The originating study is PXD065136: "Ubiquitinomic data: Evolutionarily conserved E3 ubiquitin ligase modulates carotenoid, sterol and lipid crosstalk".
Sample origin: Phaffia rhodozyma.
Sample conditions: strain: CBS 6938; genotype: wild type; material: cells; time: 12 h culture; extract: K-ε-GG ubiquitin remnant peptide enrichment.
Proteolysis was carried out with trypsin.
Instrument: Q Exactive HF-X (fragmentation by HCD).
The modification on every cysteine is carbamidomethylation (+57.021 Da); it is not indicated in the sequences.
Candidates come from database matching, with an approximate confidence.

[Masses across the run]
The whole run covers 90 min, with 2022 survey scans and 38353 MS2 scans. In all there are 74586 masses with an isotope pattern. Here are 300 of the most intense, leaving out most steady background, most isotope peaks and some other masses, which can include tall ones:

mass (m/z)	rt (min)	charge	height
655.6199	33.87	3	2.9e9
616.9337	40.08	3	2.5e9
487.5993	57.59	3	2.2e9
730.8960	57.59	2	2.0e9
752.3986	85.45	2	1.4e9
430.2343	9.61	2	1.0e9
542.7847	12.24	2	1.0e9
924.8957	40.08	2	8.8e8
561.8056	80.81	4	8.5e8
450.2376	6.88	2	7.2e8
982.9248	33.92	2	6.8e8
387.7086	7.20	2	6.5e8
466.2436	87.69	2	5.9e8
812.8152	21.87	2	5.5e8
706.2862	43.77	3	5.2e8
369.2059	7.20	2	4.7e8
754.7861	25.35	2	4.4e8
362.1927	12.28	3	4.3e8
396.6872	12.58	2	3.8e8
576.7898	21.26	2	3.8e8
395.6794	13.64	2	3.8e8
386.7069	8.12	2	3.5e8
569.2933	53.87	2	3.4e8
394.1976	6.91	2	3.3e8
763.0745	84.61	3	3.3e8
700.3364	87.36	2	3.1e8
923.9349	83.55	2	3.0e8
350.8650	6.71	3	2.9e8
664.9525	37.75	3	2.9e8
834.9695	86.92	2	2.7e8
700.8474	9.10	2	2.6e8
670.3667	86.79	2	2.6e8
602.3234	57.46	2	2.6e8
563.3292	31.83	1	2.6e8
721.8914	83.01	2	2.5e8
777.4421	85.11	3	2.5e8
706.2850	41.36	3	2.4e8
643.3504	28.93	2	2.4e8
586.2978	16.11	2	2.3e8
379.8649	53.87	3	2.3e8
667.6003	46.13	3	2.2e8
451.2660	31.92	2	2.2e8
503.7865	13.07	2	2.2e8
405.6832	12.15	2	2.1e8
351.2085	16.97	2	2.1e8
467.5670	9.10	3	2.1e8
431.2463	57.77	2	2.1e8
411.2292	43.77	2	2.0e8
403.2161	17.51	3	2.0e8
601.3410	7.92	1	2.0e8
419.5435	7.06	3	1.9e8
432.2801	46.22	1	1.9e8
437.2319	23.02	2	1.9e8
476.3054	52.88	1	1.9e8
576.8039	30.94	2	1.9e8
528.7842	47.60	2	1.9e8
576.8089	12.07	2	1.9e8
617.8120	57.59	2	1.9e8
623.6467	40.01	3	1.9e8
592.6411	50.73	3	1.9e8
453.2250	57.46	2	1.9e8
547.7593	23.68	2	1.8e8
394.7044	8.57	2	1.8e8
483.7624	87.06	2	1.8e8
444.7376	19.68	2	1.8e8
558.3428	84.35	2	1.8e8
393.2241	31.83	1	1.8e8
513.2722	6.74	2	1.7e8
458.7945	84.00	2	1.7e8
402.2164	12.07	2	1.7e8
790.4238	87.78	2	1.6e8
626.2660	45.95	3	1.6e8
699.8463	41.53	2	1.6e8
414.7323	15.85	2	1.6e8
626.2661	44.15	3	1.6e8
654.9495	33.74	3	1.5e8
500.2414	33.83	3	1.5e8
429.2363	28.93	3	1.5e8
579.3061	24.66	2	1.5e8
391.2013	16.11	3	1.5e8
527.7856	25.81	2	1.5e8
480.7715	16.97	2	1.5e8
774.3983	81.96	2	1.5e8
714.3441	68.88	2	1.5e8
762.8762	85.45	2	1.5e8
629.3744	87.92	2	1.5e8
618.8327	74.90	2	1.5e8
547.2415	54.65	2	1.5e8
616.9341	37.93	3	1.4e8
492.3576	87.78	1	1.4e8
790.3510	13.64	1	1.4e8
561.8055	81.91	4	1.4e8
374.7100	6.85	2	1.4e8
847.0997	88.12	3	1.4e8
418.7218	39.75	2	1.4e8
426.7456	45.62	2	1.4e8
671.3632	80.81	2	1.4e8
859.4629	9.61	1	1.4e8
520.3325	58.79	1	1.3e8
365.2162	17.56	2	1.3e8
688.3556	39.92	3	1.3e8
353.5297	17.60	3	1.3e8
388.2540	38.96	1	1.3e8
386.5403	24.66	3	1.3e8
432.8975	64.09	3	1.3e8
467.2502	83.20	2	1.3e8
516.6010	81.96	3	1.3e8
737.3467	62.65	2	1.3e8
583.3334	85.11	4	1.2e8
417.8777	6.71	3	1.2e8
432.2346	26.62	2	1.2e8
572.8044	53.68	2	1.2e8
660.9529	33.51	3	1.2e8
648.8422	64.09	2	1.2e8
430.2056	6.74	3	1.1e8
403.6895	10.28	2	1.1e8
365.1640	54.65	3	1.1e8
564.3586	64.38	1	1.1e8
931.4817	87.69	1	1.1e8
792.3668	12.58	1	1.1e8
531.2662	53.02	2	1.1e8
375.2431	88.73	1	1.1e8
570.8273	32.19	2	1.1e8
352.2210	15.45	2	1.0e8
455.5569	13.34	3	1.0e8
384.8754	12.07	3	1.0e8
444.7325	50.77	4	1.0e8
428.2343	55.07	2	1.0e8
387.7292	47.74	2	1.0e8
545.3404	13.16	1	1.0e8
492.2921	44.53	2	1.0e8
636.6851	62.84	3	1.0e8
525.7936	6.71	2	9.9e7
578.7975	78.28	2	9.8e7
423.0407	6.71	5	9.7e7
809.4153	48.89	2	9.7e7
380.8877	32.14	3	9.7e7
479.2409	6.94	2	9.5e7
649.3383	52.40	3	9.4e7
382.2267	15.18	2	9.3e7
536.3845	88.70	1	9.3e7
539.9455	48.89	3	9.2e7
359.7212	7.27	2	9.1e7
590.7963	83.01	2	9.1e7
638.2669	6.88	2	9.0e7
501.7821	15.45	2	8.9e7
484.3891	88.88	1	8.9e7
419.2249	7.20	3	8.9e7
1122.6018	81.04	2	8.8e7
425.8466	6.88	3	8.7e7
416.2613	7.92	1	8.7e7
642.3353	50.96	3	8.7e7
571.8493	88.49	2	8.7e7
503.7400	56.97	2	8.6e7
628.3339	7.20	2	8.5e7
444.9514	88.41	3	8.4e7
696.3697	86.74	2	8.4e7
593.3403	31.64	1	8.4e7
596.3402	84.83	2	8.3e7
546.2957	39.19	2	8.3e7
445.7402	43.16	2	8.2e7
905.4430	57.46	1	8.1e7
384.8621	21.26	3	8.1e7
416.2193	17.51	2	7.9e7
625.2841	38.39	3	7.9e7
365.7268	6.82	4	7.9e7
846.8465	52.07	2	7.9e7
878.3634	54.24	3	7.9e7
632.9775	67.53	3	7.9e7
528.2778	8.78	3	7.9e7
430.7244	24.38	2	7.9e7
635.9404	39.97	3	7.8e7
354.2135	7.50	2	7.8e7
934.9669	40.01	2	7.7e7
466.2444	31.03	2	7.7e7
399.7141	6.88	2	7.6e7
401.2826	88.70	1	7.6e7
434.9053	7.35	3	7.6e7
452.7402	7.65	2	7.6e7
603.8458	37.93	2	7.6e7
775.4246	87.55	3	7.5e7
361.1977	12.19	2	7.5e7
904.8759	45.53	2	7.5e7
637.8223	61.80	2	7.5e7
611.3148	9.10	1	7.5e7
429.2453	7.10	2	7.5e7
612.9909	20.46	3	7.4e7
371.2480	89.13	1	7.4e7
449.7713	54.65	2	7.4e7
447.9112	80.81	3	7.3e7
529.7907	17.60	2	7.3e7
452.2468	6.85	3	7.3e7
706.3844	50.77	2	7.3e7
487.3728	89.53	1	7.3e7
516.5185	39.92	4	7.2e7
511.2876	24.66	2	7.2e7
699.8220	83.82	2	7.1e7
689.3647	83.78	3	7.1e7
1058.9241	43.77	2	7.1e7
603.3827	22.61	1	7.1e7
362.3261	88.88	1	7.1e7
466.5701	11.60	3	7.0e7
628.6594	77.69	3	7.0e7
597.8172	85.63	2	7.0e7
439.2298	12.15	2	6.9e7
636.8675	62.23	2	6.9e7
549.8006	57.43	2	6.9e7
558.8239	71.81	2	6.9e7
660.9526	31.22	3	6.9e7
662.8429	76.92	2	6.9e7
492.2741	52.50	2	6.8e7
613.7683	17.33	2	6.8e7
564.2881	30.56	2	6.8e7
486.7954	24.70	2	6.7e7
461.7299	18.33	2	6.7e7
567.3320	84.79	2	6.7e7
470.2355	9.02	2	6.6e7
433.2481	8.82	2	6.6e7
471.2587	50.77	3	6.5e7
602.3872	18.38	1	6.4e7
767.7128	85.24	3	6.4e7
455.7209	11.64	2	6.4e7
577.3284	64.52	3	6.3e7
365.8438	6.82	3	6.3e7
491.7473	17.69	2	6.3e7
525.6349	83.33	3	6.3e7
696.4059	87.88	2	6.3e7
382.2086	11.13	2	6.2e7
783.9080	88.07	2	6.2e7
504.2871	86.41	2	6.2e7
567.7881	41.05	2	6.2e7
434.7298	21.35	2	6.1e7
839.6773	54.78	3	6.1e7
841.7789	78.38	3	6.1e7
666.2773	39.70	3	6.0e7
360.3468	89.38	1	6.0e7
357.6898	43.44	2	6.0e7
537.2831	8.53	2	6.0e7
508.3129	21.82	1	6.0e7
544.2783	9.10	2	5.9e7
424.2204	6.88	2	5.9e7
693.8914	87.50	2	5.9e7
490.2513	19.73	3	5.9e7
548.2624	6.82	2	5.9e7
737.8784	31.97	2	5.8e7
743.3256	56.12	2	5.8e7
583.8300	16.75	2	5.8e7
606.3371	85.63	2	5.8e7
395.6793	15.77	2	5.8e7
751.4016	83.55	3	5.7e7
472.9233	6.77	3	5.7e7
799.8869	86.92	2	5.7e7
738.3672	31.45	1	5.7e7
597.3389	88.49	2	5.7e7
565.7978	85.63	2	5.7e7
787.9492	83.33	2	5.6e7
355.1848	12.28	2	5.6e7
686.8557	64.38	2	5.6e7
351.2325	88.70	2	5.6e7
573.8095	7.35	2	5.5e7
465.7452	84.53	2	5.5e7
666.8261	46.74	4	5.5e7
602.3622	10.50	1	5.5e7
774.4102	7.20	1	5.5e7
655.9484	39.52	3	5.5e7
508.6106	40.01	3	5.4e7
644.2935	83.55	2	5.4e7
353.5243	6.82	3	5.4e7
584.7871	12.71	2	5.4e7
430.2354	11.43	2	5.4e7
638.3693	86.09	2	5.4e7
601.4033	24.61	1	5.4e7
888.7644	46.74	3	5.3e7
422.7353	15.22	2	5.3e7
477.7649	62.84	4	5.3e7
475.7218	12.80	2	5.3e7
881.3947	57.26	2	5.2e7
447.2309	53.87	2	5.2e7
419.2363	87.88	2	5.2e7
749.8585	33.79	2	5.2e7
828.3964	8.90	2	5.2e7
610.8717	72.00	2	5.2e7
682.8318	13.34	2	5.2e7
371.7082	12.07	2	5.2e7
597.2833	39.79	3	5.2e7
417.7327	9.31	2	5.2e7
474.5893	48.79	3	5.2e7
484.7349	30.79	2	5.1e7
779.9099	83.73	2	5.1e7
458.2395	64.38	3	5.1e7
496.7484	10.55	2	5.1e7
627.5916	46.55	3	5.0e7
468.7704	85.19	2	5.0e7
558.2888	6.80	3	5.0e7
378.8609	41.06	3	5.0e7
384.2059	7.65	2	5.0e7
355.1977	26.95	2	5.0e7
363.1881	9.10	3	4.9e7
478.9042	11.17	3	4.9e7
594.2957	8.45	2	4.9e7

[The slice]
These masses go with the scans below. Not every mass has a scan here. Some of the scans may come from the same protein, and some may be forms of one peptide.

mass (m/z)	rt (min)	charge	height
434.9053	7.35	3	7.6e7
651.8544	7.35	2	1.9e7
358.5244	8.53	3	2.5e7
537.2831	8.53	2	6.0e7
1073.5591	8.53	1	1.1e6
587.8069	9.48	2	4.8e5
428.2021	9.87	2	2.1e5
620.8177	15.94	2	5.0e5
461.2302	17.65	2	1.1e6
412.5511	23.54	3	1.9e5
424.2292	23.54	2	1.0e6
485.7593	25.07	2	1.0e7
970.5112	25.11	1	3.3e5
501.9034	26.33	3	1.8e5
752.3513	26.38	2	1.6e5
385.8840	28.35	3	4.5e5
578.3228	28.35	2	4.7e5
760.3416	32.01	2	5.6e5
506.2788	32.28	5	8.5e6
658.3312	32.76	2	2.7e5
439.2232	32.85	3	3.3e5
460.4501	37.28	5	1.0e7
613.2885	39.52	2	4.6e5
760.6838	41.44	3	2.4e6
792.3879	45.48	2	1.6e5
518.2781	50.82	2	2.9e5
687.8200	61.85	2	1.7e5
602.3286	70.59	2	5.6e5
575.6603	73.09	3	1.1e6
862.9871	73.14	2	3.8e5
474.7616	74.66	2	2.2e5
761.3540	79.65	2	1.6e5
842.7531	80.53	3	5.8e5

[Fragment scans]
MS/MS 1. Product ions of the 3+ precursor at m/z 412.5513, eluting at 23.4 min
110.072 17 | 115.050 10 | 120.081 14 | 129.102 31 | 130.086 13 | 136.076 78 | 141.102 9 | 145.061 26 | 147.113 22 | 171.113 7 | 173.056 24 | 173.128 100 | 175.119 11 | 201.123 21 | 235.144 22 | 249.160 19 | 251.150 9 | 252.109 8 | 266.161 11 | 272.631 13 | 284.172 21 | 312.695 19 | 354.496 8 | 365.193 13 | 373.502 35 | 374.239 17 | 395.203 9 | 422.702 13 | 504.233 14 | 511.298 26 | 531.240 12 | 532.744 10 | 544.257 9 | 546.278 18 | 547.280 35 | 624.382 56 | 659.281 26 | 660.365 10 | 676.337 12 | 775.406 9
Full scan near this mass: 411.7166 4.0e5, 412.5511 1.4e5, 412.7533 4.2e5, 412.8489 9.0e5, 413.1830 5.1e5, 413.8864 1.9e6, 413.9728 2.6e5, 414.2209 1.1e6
Explained peaks: {"136.08": "immonium Y", "235.14": "a2", "676.34": "y5", "175.12": "y1", "775.41": "y6"}
Call: YVPTVGDSK(+114.04)R
Est. probability: 0.60

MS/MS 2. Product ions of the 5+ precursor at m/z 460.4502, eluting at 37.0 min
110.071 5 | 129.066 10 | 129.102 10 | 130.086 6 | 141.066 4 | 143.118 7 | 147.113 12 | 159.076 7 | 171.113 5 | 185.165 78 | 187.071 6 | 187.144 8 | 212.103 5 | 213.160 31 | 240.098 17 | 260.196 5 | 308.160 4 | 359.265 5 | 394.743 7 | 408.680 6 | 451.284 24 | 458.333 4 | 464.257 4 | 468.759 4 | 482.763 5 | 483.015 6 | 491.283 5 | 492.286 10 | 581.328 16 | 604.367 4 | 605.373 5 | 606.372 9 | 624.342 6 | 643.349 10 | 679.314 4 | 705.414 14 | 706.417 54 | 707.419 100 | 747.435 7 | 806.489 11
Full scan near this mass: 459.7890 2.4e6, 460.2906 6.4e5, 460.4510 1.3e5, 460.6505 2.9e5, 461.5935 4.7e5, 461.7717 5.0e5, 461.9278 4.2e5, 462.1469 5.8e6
Explained peaks: {"240.10": "b2-H2O", "581.33": "y15^3", "147.11": "y1", "643.35": "y17^3", "129.10": "y1-H2O", "130.09": "y1-NH3", "624.34": "y16^3", "260.20": "y2", "359.27": "y3", "110.07": "immonium H", "458.33": "y4"}
Call: EQLGEGAK(+114.04)KGEHPDHLVVIK
Est. probability: 0.45
Not ruled out: EQLGEGAKK(+114.04)GEHPDHLVVIK 0.45
Positional isomers that this scan does not fully resolve.

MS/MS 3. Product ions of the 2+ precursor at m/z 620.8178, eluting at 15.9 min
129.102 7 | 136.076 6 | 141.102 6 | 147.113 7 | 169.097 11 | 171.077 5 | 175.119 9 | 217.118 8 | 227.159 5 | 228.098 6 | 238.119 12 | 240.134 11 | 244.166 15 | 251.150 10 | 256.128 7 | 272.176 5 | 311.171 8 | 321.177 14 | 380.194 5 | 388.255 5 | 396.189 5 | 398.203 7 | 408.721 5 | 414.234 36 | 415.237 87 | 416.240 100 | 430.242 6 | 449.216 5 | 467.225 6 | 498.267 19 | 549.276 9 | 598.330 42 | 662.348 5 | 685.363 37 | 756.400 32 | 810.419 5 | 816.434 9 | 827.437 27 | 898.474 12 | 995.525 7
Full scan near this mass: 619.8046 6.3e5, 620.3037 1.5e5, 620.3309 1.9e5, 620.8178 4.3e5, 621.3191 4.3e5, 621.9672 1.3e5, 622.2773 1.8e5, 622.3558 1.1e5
Explained peaks: {"598.33": "y6", "685.36": "y7", "756.40": "y8", "827.44": "y9", "498.27": "y11^2", "898.47": "y10", "238.12": "int(SPA-H2O)", "240.13": "int(PAA)", "175.12": "y1", "311.17": "int(PAAA)", "995.53": "y11", "398.20": "int(PAAAS)", "256.13": "int(SPA)", "467.23": "b6-H2O", "228.10": "b3-H2O", "430.24": "y4", "396.19": "b5-H2O"}
Call: ASSPAAASPAPASR
Est. probability: 0.99

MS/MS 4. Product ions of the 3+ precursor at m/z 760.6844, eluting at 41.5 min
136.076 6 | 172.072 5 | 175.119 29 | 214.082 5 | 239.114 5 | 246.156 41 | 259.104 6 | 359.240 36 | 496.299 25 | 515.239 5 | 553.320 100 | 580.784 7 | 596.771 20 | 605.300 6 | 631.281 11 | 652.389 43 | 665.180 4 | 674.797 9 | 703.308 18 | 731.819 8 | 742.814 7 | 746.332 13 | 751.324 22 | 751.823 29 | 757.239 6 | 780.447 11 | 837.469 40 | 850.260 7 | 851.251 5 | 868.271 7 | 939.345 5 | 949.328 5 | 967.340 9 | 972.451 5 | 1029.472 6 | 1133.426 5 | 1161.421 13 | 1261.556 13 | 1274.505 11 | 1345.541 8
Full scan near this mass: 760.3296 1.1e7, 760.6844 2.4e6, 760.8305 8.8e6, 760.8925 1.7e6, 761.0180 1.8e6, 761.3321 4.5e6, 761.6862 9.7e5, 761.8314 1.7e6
Explained peaks: {"246.16": "y2", "751.82": "y16-NH3^2", "175.12": "y1", "703.31": "b14^2", "674.80": "b13^2", "731.82": "b15^2", "605.30": "y7", "136.08": "immonium Y", "172.07": "b3"}
Call: GGGIHQPNSYSSYGGNVSGSAGAR
Est. probability: 0.90

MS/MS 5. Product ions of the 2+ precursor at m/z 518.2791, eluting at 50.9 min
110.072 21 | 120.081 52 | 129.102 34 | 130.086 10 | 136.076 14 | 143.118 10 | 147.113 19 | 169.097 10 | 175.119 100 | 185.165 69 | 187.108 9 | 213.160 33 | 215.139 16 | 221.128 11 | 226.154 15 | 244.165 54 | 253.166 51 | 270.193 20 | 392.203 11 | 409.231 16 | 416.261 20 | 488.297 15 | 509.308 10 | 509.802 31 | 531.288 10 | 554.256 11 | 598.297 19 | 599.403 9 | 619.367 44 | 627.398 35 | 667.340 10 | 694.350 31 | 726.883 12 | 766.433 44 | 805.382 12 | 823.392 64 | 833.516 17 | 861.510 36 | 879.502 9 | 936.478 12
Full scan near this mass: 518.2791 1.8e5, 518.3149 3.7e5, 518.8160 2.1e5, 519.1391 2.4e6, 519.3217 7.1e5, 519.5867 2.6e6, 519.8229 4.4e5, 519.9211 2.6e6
Explained peaks: {"175.12": "y1", "185.17": "a2", "823.39": "y6", "213.16": "b2", "694.35": "y5", "416.26": "y3", "136.08": "immonium Y", "805.38": "y6-H2O", "936.48": "y7", "531.29": "y4"}
Call: VLEYDLQR
Est. probability: 0.99
Probable co-eluting peptide: LRFPLPHR (2+, m/z 518.31): b2 270.19, y3 409.23, y5 619.37, b5 627.40, y6 766.43, b7 861.51

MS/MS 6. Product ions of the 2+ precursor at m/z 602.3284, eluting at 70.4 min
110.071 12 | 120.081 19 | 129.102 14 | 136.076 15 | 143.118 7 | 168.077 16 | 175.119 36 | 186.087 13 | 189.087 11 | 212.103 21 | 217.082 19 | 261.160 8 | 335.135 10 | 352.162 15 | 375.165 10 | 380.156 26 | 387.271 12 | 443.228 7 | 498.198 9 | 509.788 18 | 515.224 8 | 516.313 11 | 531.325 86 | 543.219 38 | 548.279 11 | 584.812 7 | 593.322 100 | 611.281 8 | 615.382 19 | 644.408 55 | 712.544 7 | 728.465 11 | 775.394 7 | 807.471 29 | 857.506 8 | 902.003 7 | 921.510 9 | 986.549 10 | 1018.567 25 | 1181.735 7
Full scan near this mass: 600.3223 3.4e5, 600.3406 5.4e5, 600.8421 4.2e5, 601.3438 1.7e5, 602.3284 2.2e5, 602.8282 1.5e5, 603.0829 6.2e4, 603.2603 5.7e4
Explained peaks: {"593.32": "precursor-H2O^2", "531.33": "y5", "644.41": "y6", "543.22": "b5-NH3", "175.12": "y1", "807.47": "y7", "380.16": "b4-NH3", "1018.57": "y9", "212.10": "int(PN)", "509.79": "y9^2", "168.08": "b2-H2O", "136.08": "immonium Y", "186.09": "b2", "387.27": "y3", "375.17": "int(PNY)", "921.51": "y8"}
Call: QGPNYIGSLVR
Est. probability: 0.99
Probable co-eluting peptide: TDEELVEVIR (2+, m/z 601.82): b2 217.08, y4 516.31, y5 615.38, y6 728.47, y7 857.51, y8 986.55

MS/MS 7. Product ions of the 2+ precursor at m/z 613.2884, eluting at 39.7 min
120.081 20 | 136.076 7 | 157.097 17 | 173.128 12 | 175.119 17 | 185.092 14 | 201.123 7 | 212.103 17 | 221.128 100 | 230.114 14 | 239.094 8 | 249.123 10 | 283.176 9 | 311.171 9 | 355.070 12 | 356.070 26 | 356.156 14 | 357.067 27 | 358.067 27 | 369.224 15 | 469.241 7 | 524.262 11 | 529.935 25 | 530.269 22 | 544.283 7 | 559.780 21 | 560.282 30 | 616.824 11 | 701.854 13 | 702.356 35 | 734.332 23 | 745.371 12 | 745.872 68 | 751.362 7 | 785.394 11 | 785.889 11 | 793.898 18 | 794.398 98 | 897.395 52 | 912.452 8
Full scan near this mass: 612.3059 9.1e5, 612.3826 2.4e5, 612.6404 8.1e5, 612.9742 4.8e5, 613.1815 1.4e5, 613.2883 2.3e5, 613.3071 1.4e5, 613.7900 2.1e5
Explained peaks: {"897.40": "y7", "734.33": "y6", "175.12": "y1", "212.10": "b3-H2O", "230.11": "b3", "311.17": "b4-H2O", "136.08": "immonium Y"}
Call: GATVYSDDEIR
Est. probability: 0.90

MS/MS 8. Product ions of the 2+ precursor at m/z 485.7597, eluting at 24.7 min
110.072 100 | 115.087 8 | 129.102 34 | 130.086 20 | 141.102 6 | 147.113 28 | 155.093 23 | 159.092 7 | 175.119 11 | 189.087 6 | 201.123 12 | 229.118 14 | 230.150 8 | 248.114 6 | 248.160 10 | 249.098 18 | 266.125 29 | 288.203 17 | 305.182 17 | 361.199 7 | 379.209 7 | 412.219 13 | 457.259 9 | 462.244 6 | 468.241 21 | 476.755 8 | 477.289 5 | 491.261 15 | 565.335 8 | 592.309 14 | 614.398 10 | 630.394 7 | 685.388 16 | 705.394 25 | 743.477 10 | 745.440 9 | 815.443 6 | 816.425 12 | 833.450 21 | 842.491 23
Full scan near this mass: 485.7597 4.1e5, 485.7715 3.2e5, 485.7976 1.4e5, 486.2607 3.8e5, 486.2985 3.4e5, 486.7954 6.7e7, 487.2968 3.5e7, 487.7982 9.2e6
Explained peaks: {"110.07": "immonium H", "129.10": "y1-H2O", "266.13": "b2", "147.11": "y1", "705.39": "y6", "833.45": "y7", "130.09": "y1-NH3", "249.10": "b2-NH3", "305.18": "y3", "491.26": "y4", "592.31": "y5", "816.43": "y7-NH3", "248.16": "y2", "230.15": "y2-H2O", "476.76": "precursor-H2O^2", "361.20": "b3-H2O", "379.21": "b3", "159.09": "immonium W", "815.44": "y7-H2O", "462.24": "b4-H2O", "248.11": "b2-H2O"}
Call: HQITWGTK
Est. probability: 0.99

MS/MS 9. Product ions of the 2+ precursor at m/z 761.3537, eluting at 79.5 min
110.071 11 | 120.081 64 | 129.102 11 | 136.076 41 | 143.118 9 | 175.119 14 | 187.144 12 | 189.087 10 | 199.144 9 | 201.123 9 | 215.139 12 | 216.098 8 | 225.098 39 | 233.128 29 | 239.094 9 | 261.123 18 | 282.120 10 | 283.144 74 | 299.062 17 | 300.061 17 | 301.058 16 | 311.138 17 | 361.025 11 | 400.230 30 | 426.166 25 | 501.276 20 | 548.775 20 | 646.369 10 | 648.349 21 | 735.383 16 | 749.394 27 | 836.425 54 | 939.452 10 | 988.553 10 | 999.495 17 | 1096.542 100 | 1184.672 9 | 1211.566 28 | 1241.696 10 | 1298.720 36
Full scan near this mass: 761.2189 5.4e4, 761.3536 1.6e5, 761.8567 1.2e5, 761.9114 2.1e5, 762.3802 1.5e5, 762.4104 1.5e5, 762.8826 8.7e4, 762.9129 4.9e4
Explained peaks: {"1096.54": "y9", "283.14": "a2", "120.08": "immonium F", "836.43": "y7", "136.08": "immonium Y", "400.23": "y3", "233.13": "int(PY-CO)", "1211.57": "y10", "749.39": "y6", "426.17": "b3", "648.35": "y5", "501.28": "y4", "548.78": "y9^2", "261.12": "int(PY)", "999.50": "y8", "311.14": "b2", "175.12": "y1", "189.09": "int(ST)"}
Call: FYDPYSTFTPQR
Est. probability: 0.99

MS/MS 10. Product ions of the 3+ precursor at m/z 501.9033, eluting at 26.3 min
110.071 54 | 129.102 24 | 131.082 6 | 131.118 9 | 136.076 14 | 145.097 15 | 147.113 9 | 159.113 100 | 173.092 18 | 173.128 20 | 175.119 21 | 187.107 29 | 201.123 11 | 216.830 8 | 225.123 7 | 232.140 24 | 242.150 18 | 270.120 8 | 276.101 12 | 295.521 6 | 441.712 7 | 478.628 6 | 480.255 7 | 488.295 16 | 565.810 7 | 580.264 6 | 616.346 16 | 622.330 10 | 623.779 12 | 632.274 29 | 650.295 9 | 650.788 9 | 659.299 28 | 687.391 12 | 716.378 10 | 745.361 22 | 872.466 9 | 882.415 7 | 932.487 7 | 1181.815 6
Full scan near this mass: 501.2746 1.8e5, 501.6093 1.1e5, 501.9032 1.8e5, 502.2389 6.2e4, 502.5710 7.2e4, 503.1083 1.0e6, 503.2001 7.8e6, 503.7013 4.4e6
Explained peaks: {"159.11": "a2", "110.07": "immonium H", "632.27": "y6", "187.11": "b2", "659.30": "y12^2", "232.14": "y2", "745.36": "y7", "175.12": "y1", "136.08": "immonium Y", "623.78": "y11^2", "650.79": "y12-NH3^2", "650.30": "y12-H2O^2", "882.42": "y8", "441.71": "y8^2", "580.26": "y10^2"}
Call: SVASYNHLGNNDGR
Est. probability: 0.99

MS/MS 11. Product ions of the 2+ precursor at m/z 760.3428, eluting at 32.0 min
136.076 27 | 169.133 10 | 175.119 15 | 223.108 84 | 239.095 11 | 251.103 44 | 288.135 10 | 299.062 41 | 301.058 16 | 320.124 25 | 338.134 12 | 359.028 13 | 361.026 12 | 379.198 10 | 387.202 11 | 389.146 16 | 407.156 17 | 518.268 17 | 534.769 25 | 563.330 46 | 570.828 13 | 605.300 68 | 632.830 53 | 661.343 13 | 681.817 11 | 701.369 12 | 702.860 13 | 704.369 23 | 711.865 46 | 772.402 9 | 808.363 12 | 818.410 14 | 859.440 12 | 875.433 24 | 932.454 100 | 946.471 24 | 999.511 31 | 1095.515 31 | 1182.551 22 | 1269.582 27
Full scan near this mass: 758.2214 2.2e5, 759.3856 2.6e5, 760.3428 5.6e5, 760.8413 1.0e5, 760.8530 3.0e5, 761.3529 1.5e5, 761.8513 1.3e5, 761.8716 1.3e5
Explained peaks: {"932.45": "y11", "223.11": "a2", "605.30": "y7", "251.10": "b2", "1095.52": "y12", "136.08": "immonium Y", "1269.58": "y14", "320.12": "b3-H2O", "875.43": "y10", "704.37": "y8", "1182.55": "y13", "518.27": "y6", "407.16": "b4-H2O", "175.12": "y1", "818.41": "y9", "338.13": "b3"}
Call: SYSSYGGNVSGSAGAR
Est. probability: 0.99

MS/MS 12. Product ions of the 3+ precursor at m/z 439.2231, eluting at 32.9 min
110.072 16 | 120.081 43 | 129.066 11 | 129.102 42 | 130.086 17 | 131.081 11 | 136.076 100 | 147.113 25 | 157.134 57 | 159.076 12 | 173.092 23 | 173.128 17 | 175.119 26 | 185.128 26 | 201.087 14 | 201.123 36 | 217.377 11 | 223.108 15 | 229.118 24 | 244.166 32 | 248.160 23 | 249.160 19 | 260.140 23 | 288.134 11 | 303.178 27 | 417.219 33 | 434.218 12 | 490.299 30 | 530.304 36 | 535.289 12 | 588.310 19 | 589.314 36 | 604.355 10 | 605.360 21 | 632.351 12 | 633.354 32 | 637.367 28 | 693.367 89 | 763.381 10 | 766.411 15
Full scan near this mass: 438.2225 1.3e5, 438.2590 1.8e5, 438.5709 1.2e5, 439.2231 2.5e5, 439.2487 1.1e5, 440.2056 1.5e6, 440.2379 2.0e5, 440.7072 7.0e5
Explained peaks: {"136.08": "immonium Y", "120.08": "immonium F", "129.10": "y1-H2O", "201.12": "a2", "490.30": "y3", "637.37": "y4", "147.11": "y1", "229.12": "b2", "248.16": "y2", "130.09": "y1-NH3", "766.41": "y5"}
Call: VETGYEFK(+114.04)TK
Est. probability: 0.95

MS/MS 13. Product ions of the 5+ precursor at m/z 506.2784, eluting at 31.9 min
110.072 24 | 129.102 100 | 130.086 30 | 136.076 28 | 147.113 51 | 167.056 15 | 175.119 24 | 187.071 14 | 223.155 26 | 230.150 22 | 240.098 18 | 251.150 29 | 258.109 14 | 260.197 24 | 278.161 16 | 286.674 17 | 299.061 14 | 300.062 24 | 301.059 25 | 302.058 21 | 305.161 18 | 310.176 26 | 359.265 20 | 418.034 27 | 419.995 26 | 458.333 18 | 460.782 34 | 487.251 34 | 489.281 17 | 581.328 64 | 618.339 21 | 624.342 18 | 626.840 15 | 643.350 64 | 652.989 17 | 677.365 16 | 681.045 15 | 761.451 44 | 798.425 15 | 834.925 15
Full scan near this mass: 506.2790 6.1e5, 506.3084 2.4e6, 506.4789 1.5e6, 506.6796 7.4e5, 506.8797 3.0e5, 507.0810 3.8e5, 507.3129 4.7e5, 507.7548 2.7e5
Explained peaks: {"129.10": "y1-H2O", "643.35": "y17^3", "581.33": "y15^3", "147.11": "y1", "487.25": "b4", "460.78": "y8^2", "130.09": "y1-NH3", "251.15": "int(HL)", "223.16": "int(HL-CO)", "110.07": "immonium H", "260.20": "y2", "230.15": "b2", "359.27": "y3", "458.33": "y4", "240.10": "int(EQ-H2O)", "624.34": "y16^3", "652.99": "b17^3", "681.05": "y18^3", "258.11": "int(EQ)", "187.07": "int(GE)"}
Call: TKEQLGEGAK(+114.04)KGEHPDHLVVIK
Est. probability: 0.55
Not ruled out: TKEQLGEGAKK(+114.04)GEHPDHLVVIK 0.45
Positional isomers that this scan does not fully resolve.

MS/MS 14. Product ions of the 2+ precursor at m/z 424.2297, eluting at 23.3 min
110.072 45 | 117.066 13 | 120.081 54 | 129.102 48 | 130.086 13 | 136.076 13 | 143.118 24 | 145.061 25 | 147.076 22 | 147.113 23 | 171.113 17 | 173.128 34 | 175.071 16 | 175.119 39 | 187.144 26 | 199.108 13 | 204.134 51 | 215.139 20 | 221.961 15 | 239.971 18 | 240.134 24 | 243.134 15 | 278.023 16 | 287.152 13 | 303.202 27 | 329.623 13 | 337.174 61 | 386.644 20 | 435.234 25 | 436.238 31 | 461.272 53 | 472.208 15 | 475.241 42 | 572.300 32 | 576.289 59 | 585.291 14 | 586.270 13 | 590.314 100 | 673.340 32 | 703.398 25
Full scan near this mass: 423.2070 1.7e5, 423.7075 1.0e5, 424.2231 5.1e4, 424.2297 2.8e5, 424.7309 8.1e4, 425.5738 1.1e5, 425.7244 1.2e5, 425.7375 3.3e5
Explained peaks: {"590.31": "y6", "461.27": "y5", "204.13": "y2", "129.10": "y1-H2O", "572.30": "y6-H2O", "303.20": "y3", "703.40": "y7", "145.06": "b2", "240.13": "b3-H2O", "147.11": "y1", "117.07": "a2", "130.09": "y1-NH3"}
Call: GSIESAVGK
Est. probability: 0.99

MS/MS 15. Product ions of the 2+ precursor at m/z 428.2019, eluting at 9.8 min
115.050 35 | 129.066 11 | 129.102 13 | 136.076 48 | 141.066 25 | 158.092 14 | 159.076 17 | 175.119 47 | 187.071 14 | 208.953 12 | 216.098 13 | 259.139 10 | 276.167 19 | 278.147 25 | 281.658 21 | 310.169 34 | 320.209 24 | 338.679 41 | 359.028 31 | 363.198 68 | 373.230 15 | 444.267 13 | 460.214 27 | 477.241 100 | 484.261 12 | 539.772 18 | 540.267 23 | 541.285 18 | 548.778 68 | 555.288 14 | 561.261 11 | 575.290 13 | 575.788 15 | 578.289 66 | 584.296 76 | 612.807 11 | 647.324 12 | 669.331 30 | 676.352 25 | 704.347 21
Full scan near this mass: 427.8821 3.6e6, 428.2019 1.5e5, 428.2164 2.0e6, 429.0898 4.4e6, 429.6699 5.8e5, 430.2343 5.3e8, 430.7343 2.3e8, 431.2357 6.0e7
Explained peaks: {"477.24": "y4", "363.20": "y3", "578.29": "y5", "136.08": "immonium Y", "175.12": "y1", "115.05": "b2", "460.21": "y4-NH3", "276.17": "y2", "158.09": "y1-NH3", "216.10": "int(TN)", "561.26": "y5-NH3", "259.14": "y2-NH3"}
Call: GGYTNSTR
Est. probability: 0.99

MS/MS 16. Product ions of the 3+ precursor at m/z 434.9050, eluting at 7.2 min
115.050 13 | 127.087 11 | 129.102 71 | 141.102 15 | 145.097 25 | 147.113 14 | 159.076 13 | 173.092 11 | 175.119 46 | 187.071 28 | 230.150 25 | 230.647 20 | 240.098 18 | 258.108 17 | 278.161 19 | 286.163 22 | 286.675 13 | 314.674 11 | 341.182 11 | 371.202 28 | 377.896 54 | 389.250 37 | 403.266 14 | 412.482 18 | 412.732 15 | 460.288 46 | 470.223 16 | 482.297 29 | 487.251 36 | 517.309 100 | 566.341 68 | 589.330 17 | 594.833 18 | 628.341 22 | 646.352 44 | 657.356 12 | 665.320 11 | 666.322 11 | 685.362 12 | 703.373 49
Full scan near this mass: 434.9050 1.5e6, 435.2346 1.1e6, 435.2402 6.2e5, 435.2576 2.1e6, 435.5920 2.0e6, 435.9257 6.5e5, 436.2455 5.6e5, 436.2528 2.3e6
Explained peaks: {"517.31": "y4", "129.10": "y1-H2O", "703.37": "y6", "460.29": "y3", "646.35": "y5", "389.25": "y2", "487.25": "b4", "371.20": "int(GAK(+114.04))", "187.07": "int(GE)", "230.15": "b2", "628.34": "y5-H2O", "230.65": "y3^2", "240.10": "int(EQ-H2O)", "258.11": "int(EQ)", "470.22": "b4-NH3", "147.11": "y1", "159.08": "int(GE-CO)", "685.36": "y6-H2O", "657.36": "b6", "341.18": "b3-H2O", "314.67": "y5-H2O^2"}
Call: TKEQLGEGAK(+114.04)K
Est. probability: 0.98

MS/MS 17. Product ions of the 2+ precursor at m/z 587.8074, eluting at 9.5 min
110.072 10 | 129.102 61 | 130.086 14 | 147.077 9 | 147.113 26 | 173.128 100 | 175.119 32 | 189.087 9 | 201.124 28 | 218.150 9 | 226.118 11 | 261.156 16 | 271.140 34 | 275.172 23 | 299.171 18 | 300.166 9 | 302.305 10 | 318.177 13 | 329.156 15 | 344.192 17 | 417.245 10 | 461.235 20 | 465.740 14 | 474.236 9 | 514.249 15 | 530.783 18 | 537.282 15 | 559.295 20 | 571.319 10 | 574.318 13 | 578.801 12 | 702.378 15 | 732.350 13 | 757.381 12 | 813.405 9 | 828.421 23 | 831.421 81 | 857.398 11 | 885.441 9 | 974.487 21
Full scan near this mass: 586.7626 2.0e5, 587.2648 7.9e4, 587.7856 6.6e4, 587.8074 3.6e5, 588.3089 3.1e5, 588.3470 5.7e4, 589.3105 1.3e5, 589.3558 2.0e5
Explained peaks: {"831.42": "y8", "129.10": "y1-H2O", "201.12": "y2-NH3", "147.11": "y1", "275.17": "y3", "461.24": "y5", "299.17": "int(QLG)", "344.19": "b2", "537.28": "y9^2", "702.38": "y7", "130.09": "y1-NH3", "574.32": "y6", "578.80": "precursor-H2O^2", "218.15": "y2", "813.41": "y8-H2O"}
Call: TK(+114.04)EQLGEGAK
Est. probability: 0.99

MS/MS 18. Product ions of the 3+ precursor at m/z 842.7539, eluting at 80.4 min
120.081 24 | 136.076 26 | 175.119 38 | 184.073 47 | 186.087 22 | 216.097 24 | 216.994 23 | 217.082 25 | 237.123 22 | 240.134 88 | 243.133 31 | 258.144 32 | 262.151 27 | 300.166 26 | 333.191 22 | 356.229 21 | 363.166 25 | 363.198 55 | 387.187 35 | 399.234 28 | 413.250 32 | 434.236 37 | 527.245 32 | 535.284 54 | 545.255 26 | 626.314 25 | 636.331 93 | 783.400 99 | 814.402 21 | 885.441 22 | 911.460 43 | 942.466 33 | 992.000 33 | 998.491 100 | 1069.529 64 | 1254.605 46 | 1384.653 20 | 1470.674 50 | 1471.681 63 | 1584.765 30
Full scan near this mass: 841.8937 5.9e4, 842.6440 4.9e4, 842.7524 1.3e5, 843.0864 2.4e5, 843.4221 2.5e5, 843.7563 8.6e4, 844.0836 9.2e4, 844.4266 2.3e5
Explained peaks: {"998.49": "y9", "783.40": "y7", "636.33": "y6", "240.13": "b3-H2O", "1069.53": "y10", "1471.68": "y14 isotope", "363.20": "y3", "535.28": "y5", "1470.67": "y14", "1254.61": "y12", "911.46": "y8", "175.12": "y1", "434.24": "y4", "387.19": "b4", "527.25": "b6-H2O", "258.14": "b3", "413.25": "int(GK(+114.04)I)", "243.13": "int(IE)", "399.23": "int(VGK(+114.04))", "262.15": "y2", "545.26": "b6", "300.17": "int(GK(+114.04))", "363.17": "int(SQF)", "217.08": "int(ES)", "626.31": "b7-H2O", "216.10": "int(SQ)", "120.08": "immonium F", "186.09": "int(GQ)", "356.23": "int(K(+114.04)I)"}
Call: GSIESAVGK(+114.04)ISEGQASQFTTATSR
Est. probability: 0.99

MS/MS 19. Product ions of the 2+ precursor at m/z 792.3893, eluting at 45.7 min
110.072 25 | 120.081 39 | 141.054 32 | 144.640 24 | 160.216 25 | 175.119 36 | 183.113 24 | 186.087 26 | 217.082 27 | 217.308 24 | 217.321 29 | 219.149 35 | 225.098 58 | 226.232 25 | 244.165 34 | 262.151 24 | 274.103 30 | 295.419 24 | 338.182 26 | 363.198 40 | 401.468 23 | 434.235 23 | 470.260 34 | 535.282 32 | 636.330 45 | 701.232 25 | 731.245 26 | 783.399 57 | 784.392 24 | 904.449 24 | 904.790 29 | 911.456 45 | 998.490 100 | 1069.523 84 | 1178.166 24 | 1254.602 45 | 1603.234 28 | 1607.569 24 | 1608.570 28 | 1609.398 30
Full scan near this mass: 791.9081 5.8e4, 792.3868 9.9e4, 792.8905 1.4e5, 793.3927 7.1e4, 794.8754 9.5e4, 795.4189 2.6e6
Compared with scan 18, this peptide measures about 942.48 Da lighter. Recurring here: scan 18's y4, y5, y6, y7, y8, y9, y10 and y12.
Explained peaks: {"998.49": "y9", "1069.52": "y10", "783.40": "y7", "636.33": "y6", "1254.60": "y12", "911.46": "y8", "363.20": "y3", "120.08": "immonium F", "175.12": "y1", "535.28": "y5", "274.10": "int(SEG)", "217.08": "int(SE)", "186.09": "int(GQ)", "262.15": "y2", "183.11": "b2-H2O", "434.24": "y4"}
Call: ISEGQASQFTTATSR
Est. probability: 0.99

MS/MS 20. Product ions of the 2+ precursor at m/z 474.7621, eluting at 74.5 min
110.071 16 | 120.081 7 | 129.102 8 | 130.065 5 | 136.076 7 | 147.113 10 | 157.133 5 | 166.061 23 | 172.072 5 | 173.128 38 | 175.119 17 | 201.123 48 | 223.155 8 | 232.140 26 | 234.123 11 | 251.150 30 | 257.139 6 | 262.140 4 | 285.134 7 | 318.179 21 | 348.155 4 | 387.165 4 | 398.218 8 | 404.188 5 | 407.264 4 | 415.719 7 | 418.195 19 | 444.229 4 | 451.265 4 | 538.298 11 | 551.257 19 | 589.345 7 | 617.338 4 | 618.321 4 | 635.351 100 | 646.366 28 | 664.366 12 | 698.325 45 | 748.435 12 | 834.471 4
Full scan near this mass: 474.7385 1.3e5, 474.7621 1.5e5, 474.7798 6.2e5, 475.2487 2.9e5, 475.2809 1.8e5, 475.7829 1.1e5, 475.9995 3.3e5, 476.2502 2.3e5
Explained peaks: {"664.37": "y5", "147.11": "y1", "129.10": "y1-H2O", "120.08": "immonium F", "172.07": "b2", "407.26": "y3", "834.47": "y7"}
Call: NGLEQFLK
Est. probability: 0.90
Probable co-eluting peptide: SLIPSYIR (2+, m/z 474.78): y1 175.12, b2 201.12, y3 451.27, y4 538.30, y5 635.35, y6 748.44

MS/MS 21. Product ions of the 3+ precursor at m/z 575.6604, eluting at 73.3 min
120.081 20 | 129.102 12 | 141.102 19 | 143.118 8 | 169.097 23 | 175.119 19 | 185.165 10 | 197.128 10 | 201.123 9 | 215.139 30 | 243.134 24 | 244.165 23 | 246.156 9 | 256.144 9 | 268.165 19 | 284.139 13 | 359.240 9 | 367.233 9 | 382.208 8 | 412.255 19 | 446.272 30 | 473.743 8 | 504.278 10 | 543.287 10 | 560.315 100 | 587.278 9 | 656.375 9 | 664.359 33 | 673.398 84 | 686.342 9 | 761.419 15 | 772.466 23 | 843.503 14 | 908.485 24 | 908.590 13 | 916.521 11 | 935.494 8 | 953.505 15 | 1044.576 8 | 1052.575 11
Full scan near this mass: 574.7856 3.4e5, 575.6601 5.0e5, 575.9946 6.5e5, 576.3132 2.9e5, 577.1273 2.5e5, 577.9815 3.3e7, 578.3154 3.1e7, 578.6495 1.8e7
Explained peaks: {"560.32": "y5", "673.40": "y6", "446.27": "y4", "169.10": "b2", "772.47": "y7", "268.17": "b3", "175.12": "y1", "141.10": "a2", "953.51": "b9", "843.50": "y8", "1052.58": "b10", "543.29": "y5-NH3", "197.13": "int(PV)", "656.38": "y6-NH3", "367.23": "b4", "246.16": "y2", "359.24": "y3", "201.12": "int(SL)", "382.21": "b7-H2O^2", "935.49": "b9-H2O"}
Call: APVVK(+114.04)DGTAVINSLAR
Est. probability: 0.99

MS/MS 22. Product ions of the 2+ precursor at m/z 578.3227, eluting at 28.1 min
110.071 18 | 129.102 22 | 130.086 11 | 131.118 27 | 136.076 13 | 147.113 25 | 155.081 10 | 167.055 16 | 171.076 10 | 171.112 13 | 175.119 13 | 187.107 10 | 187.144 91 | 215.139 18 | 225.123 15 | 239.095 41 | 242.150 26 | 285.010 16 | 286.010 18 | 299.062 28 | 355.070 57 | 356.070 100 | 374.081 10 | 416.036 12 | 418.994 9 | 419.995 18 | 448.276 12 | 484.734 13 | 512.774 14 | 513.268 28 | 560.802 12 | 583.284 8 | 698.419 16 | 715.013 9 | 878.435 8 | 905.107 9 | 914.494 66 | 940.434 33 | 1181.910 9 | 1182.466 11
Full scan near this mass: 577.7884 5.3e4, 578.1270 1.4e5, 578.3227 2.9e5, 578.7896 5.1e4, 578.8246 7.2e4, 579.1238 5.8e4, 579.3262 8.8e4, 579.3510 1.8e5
Explained peaks: {"914.49": "y8", "513.27": "y9-NH3^2", "242.15": "b2", "147.11": "y1", "129.10": "y1-H2O", "110.07": "immonium H", "698.42": "y6", "225.12": "b2-NH3", "512.77": "y9-H2O^2", "448.28": "y4", "130.09": "y1-NH3", "878.44": "b8-H2O"}
Call: LQSEHLSTLK
Est. probability: 0.90

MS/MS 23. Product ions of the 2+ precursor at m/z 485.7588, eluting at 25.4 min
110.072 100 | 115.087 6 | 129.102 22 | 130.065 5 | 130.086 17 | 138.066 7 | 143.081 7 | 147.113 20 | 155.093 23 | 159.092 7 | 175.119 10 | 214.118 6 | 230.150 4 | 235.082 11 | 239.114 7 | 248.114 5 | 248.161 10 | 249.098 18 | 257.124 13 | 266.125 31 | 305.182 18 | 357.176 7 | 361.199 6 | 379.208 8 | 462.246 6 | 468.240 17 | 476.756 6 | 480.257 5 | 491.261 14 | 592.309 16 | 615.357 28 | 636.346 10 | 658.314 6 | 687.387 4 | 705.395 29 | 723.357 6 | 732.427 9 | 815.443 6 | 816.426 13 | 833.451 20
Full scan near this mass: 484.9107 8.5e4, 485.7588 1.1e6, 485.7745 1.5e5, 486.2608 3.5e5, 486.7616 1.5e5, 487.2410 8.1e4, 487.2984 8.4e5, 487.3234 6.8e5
The same precursor as scan 8. The peaks in common include scan 8's b3, y1, y2, y3, y4, y5, y6 and y7.
Explained peaks: {"110.07": "immonium H", "266.13": "b2", "705.40": "y6", "129.10": "y1-H2O", "147.11": "y1", "833.45": "y7", "249.10": "b2-NH3", "305.18": "y3", "130.09": "y1-NH3", "592.31": "y5", "491.26": "y4", "816.43": "y7-NH3", "248.16": "y2", "379.21": "b3", "159.09": "immonium W", "462.25": "b4-H2O", "723.36": "b6", "361.20": "b3-H2O", "815.44": "y7-H2O", "476.76": "precursor-H2O^2", "248.11": "b2-H2O", "480.26": "b4", "687.39": "y6-H2O", "230.15": "y2-H2O"}
Call: HQITWGTK
Est. probability: 0.99

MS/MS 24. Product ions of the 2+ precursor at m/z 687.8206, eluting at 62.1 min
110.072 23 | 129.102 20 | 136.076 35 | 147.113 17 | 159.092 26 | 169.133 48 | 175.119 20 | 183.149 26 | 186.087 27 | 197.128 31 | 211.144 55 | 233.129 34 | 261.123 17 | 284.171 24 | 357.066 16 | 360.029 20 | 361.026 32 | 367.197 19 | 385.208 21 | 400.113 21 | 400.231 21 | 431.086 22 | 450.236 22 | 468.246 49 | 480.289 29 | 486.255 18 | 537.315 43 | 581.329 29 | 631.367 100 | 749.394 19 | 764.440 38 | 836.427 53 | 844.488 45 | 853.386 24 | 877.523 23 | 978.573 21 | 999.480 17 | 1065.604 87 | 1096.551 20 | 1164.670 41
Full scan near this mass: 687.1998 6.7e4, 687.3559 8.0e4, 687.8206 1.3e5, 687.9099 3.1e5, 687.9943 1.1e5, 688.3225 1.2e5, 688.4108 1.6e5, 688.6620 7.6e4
Against scan 9, the neutral mass is about 147.07 Da lighter. The peaks in common include that scan's y1, y3, y6, y7, y8 and y9.
Explained peaks: {"836.43": "y7", "136.08": "immonium Y", "400.23": "y3", "175.12": "y1", "1096.55": "y9", "749.39": "y6", "999.48": "y8"}
Call: YDPYSTFTPQR
Est. probability: 0.90

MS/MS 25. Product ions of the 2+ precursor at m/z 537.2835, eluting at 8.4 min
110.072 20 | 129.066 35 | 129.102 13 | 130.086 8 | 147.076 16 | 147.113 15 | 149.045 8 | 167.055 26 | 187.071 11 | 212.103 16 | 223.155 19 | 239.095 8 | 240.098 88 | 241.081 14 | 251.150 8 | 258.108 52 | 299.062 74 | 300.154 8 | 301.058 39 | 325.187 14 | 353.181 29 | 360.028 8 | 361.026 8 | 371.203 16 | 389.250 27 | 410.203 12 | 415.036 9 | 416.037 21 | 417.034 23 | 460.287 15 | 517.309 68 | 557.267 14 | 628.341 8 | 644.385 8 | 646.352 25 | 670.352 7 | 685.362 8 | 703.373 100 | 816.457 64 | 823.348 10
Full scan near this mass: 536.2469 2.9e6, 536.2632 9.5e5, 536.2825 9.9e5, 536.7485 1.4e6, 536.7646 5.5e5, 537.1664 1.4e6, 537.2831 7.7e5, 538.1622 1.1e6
Against scan 16, the neutral mass is about 229.14 Da lighter. The peaks in common include scan 16's y1, y2, y3, y4, y5 and y6. Moved by the same mass: scan 16's b4 to 258.11 (b2 here).
Explained peaks: {"703.37": "y6", "240.10": "b2-H2O", "517.31": "y4", "816.46": "y7", "258.11": "b2", "129.07": "int(GA)", "353.18": "b3-H2O", "389.25": "y2", "646.35": "y5", "371.20": "int(GAK(+114.04))", "460.29": "y3", "147.11": "y1", "241.08": "b2-NH3", "129.10": "y1-H2O", "410.20": "b4-H2O", "187.07": "int(GE)", "685.36": "y6-H2O", "300.15": "int(LGE)", "628.34": "y5-H2O", "130.09": "y1-NH3"}
Call: EQLGEGAK(+114.04)K
Est. probability: 0.99

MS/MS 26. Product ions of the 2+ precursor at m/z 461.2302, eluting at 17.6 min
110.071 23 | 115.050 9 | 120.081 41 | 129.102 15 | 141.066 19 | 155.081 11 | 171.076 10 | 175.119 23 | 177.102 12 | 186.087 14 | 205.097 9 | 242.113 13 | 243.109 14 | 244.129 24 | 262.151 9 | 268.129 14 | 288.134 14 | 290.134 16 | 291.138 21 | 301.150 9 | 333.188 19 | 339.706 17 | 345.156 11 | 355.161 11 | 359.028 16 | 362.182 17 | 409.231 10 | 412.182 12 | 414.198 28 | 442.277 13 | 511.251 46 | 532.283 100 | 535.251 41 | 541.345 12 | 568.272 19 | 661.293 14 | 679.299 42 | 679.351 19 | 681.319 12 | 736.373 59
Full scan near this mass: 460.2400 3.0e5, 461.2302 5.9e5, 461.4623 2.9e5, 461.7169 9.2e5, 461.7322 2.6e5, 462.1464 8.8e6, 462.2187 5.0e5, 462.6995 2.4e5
Explained peaks: {"532.28": "y5", "736.37": "y7", "120.08": "immonium F", "175.12": "y1", "679.35": "y6", "333.19": "y3", "186.09": "b3", "243.11": "b4", "262.15": "y2", "115.05": "b2"}
Call: GGAGFAQASR
Est. probability: 0.99

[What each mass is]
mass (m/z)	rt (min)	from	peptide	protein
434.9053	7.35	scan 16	TKEQLGEGAK(+114.04)K	Inositol-3-phosphate synthase (A0A0F7ST93)
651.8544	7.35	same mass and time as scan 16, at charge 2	TKEQLGEGAK(+114.04)K	Inositol-3-phosphate synthase (A0A0F7ST93)
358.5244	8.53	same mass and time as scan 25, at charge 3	EQLGEGAK(+114.04)K	Inositol-3-phosphate synthase (A0A0F7ST93)
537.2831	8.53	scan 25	EQLGEGAK(+114.04)K	Inositol-3-phosphate synthase (A0A0F7ST93)
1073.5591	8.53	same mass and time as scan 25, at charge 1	EQLGEGAK(+114.04)K	Inositol-3-phosphate synthase (A0A0F7ST93)
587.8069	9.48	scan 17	TK(+114.04)EQLGEGAK	Inositol-3-phosphate synthase (A0A0F7ST93)
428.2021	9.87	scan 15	GGYTNSTR	RNA polymerase II degradation factor 1 (A0A0F7SML3)
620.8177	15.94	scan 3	ASSPAAASPAPASR	RNA polymerase II degradation factor 1 (A0A0F7SML3)
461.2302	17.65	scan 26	GGAGFAQASR	RNA polymerase II degradation factor 1 (A0A0F7SML3)
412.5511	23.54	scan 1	YVPTVGDSK(+114.04)R (uncertain)	Inositol-3-phosphate synthase (A0A0F7ST93), if the peptide is right
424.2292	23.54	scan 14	GSIESAVGK	RNA polymerase II degradation factor 1 (A0A0F7SML3)
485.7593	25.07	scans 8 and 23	HQITWGTK	Inositol-3-phosphate synthase (A0A0F7ST93)
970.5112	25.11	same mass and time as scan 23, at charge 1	HQITWGTK	Inositol-3-phosphate synthase (A0A0F7ST93)
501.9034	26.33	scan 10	SVASYNHLGNNDGR	Inositol-3-phosphate synthase (A0A0F7ST93)
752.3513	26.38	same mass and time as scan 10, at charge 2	SVASYNHLGNNDGR	Inositol-3-phosphate synthase (A0A0F7ST93)
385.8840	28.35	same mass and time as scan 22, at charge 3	LQSEHLSTLK	RNA polymerase II degradation factor 1 (A0A0F7SML3)
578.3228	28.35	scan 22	LQSEHLSTLK	RNA polymerase II degradation factor 1 (A0A0F7SML3)
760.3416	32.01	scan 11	SYSSYGGNVSGSAGAR	RNA polymerase II degradation factor 1 (A0A0F7SML3)
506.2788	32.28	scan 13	TKEQLGEGAK(+114.04)KGEHPDHLVVIK (site uncertain)	Inositol-3-phosphate synthase (A0A0F7ST93)
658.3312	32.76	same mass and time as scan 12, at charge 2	VETGYEFK(+114.04)TK	Inositol-3-phosphate synthase (A0A0F7ST93)
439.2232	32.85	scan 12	VETGYEFK(+114.04)TK	Inositol-3-phosphate synthase (A0A0F7ST93)
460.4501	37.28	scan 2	EQLGEGAK(+114.04)KGEHPDHLVVIK (site uncertain)	Inositol-3-phosphate synthase (A0A0F7ST93)
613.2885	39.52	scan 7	GATVYSDDEIR	Inositol-3-phosphate synthase (A0A0F7ST93)
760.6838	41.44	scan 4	GGGIHQPNSYSSYGGNVSGSAGAR	RNA polymerase II degradation factor 1 (A0A0F7SML3)
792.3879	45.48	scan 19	ISEGQASQFTTATSR	RNA polymerase II degradation factor 1 (A0A0F7SML3)
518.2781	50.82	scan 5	VLEYDLQR	Inositol-3-phosphate synthase (A0A0F7ST93)
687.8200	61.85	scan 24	YDPYSTFTPQR	RNA polymerase II degradation factor 1 (A0A0F7SML3)
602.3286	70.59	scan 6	QGPNYIGSLVR	Inositol-3-phosphate synthase (A0A0F7ST93)
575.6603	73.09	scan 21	APVVK(+114.04)DGTAVINSLAR	Inositol-3-phosphate synthase (A0A0F7ST93)
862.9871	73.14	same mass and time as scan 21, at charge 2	APVVK(+114.04)DGTAVINSLAR	Inositol-3-phosphate synthase (A0A0F7ST93)
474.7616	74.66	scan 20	NGLEQFLK	Inositol-3-phosphate synthase (A0A0F7ST93)
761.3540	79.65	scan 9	FYDPYSTFTPQR	RNA polymerase II degradation factor 1 (A0A0F7SML3)
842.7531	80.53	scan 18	GSIESAVGK(+114.04)ISEGQASQFTTATSR	RNA polymerase II degradation factor 1 (A0A0F7SML3)

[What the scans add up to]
- Scans 2, 5, 6, 7, 8, 10, 12, 13, 16, 17, 20, 21, 23 and 25: 13 peptides of Inositol-3-phosphate synthase (A0A0F7ST93, Phaffia rhodozyma). These scans cover residues 52-62, 84-93, 123-130, 134-144, 197-204, 371-384, 416-437, 530-545 and 548-555 of its 573 residues. Scan 1 may belong here too.
- Scans 3, 4, 9, 11, 14, 15, 18, 19, 22, 24 and 26: 11 peptides of RNA polymerase II degradation factor 1 (A0A0F7SML3, Phaffia rhodozyma). These scans cover residues 5-14, 34-57, 108-117, 133-140, 440-453, 709-720 and 972-995 of its 1043 residues.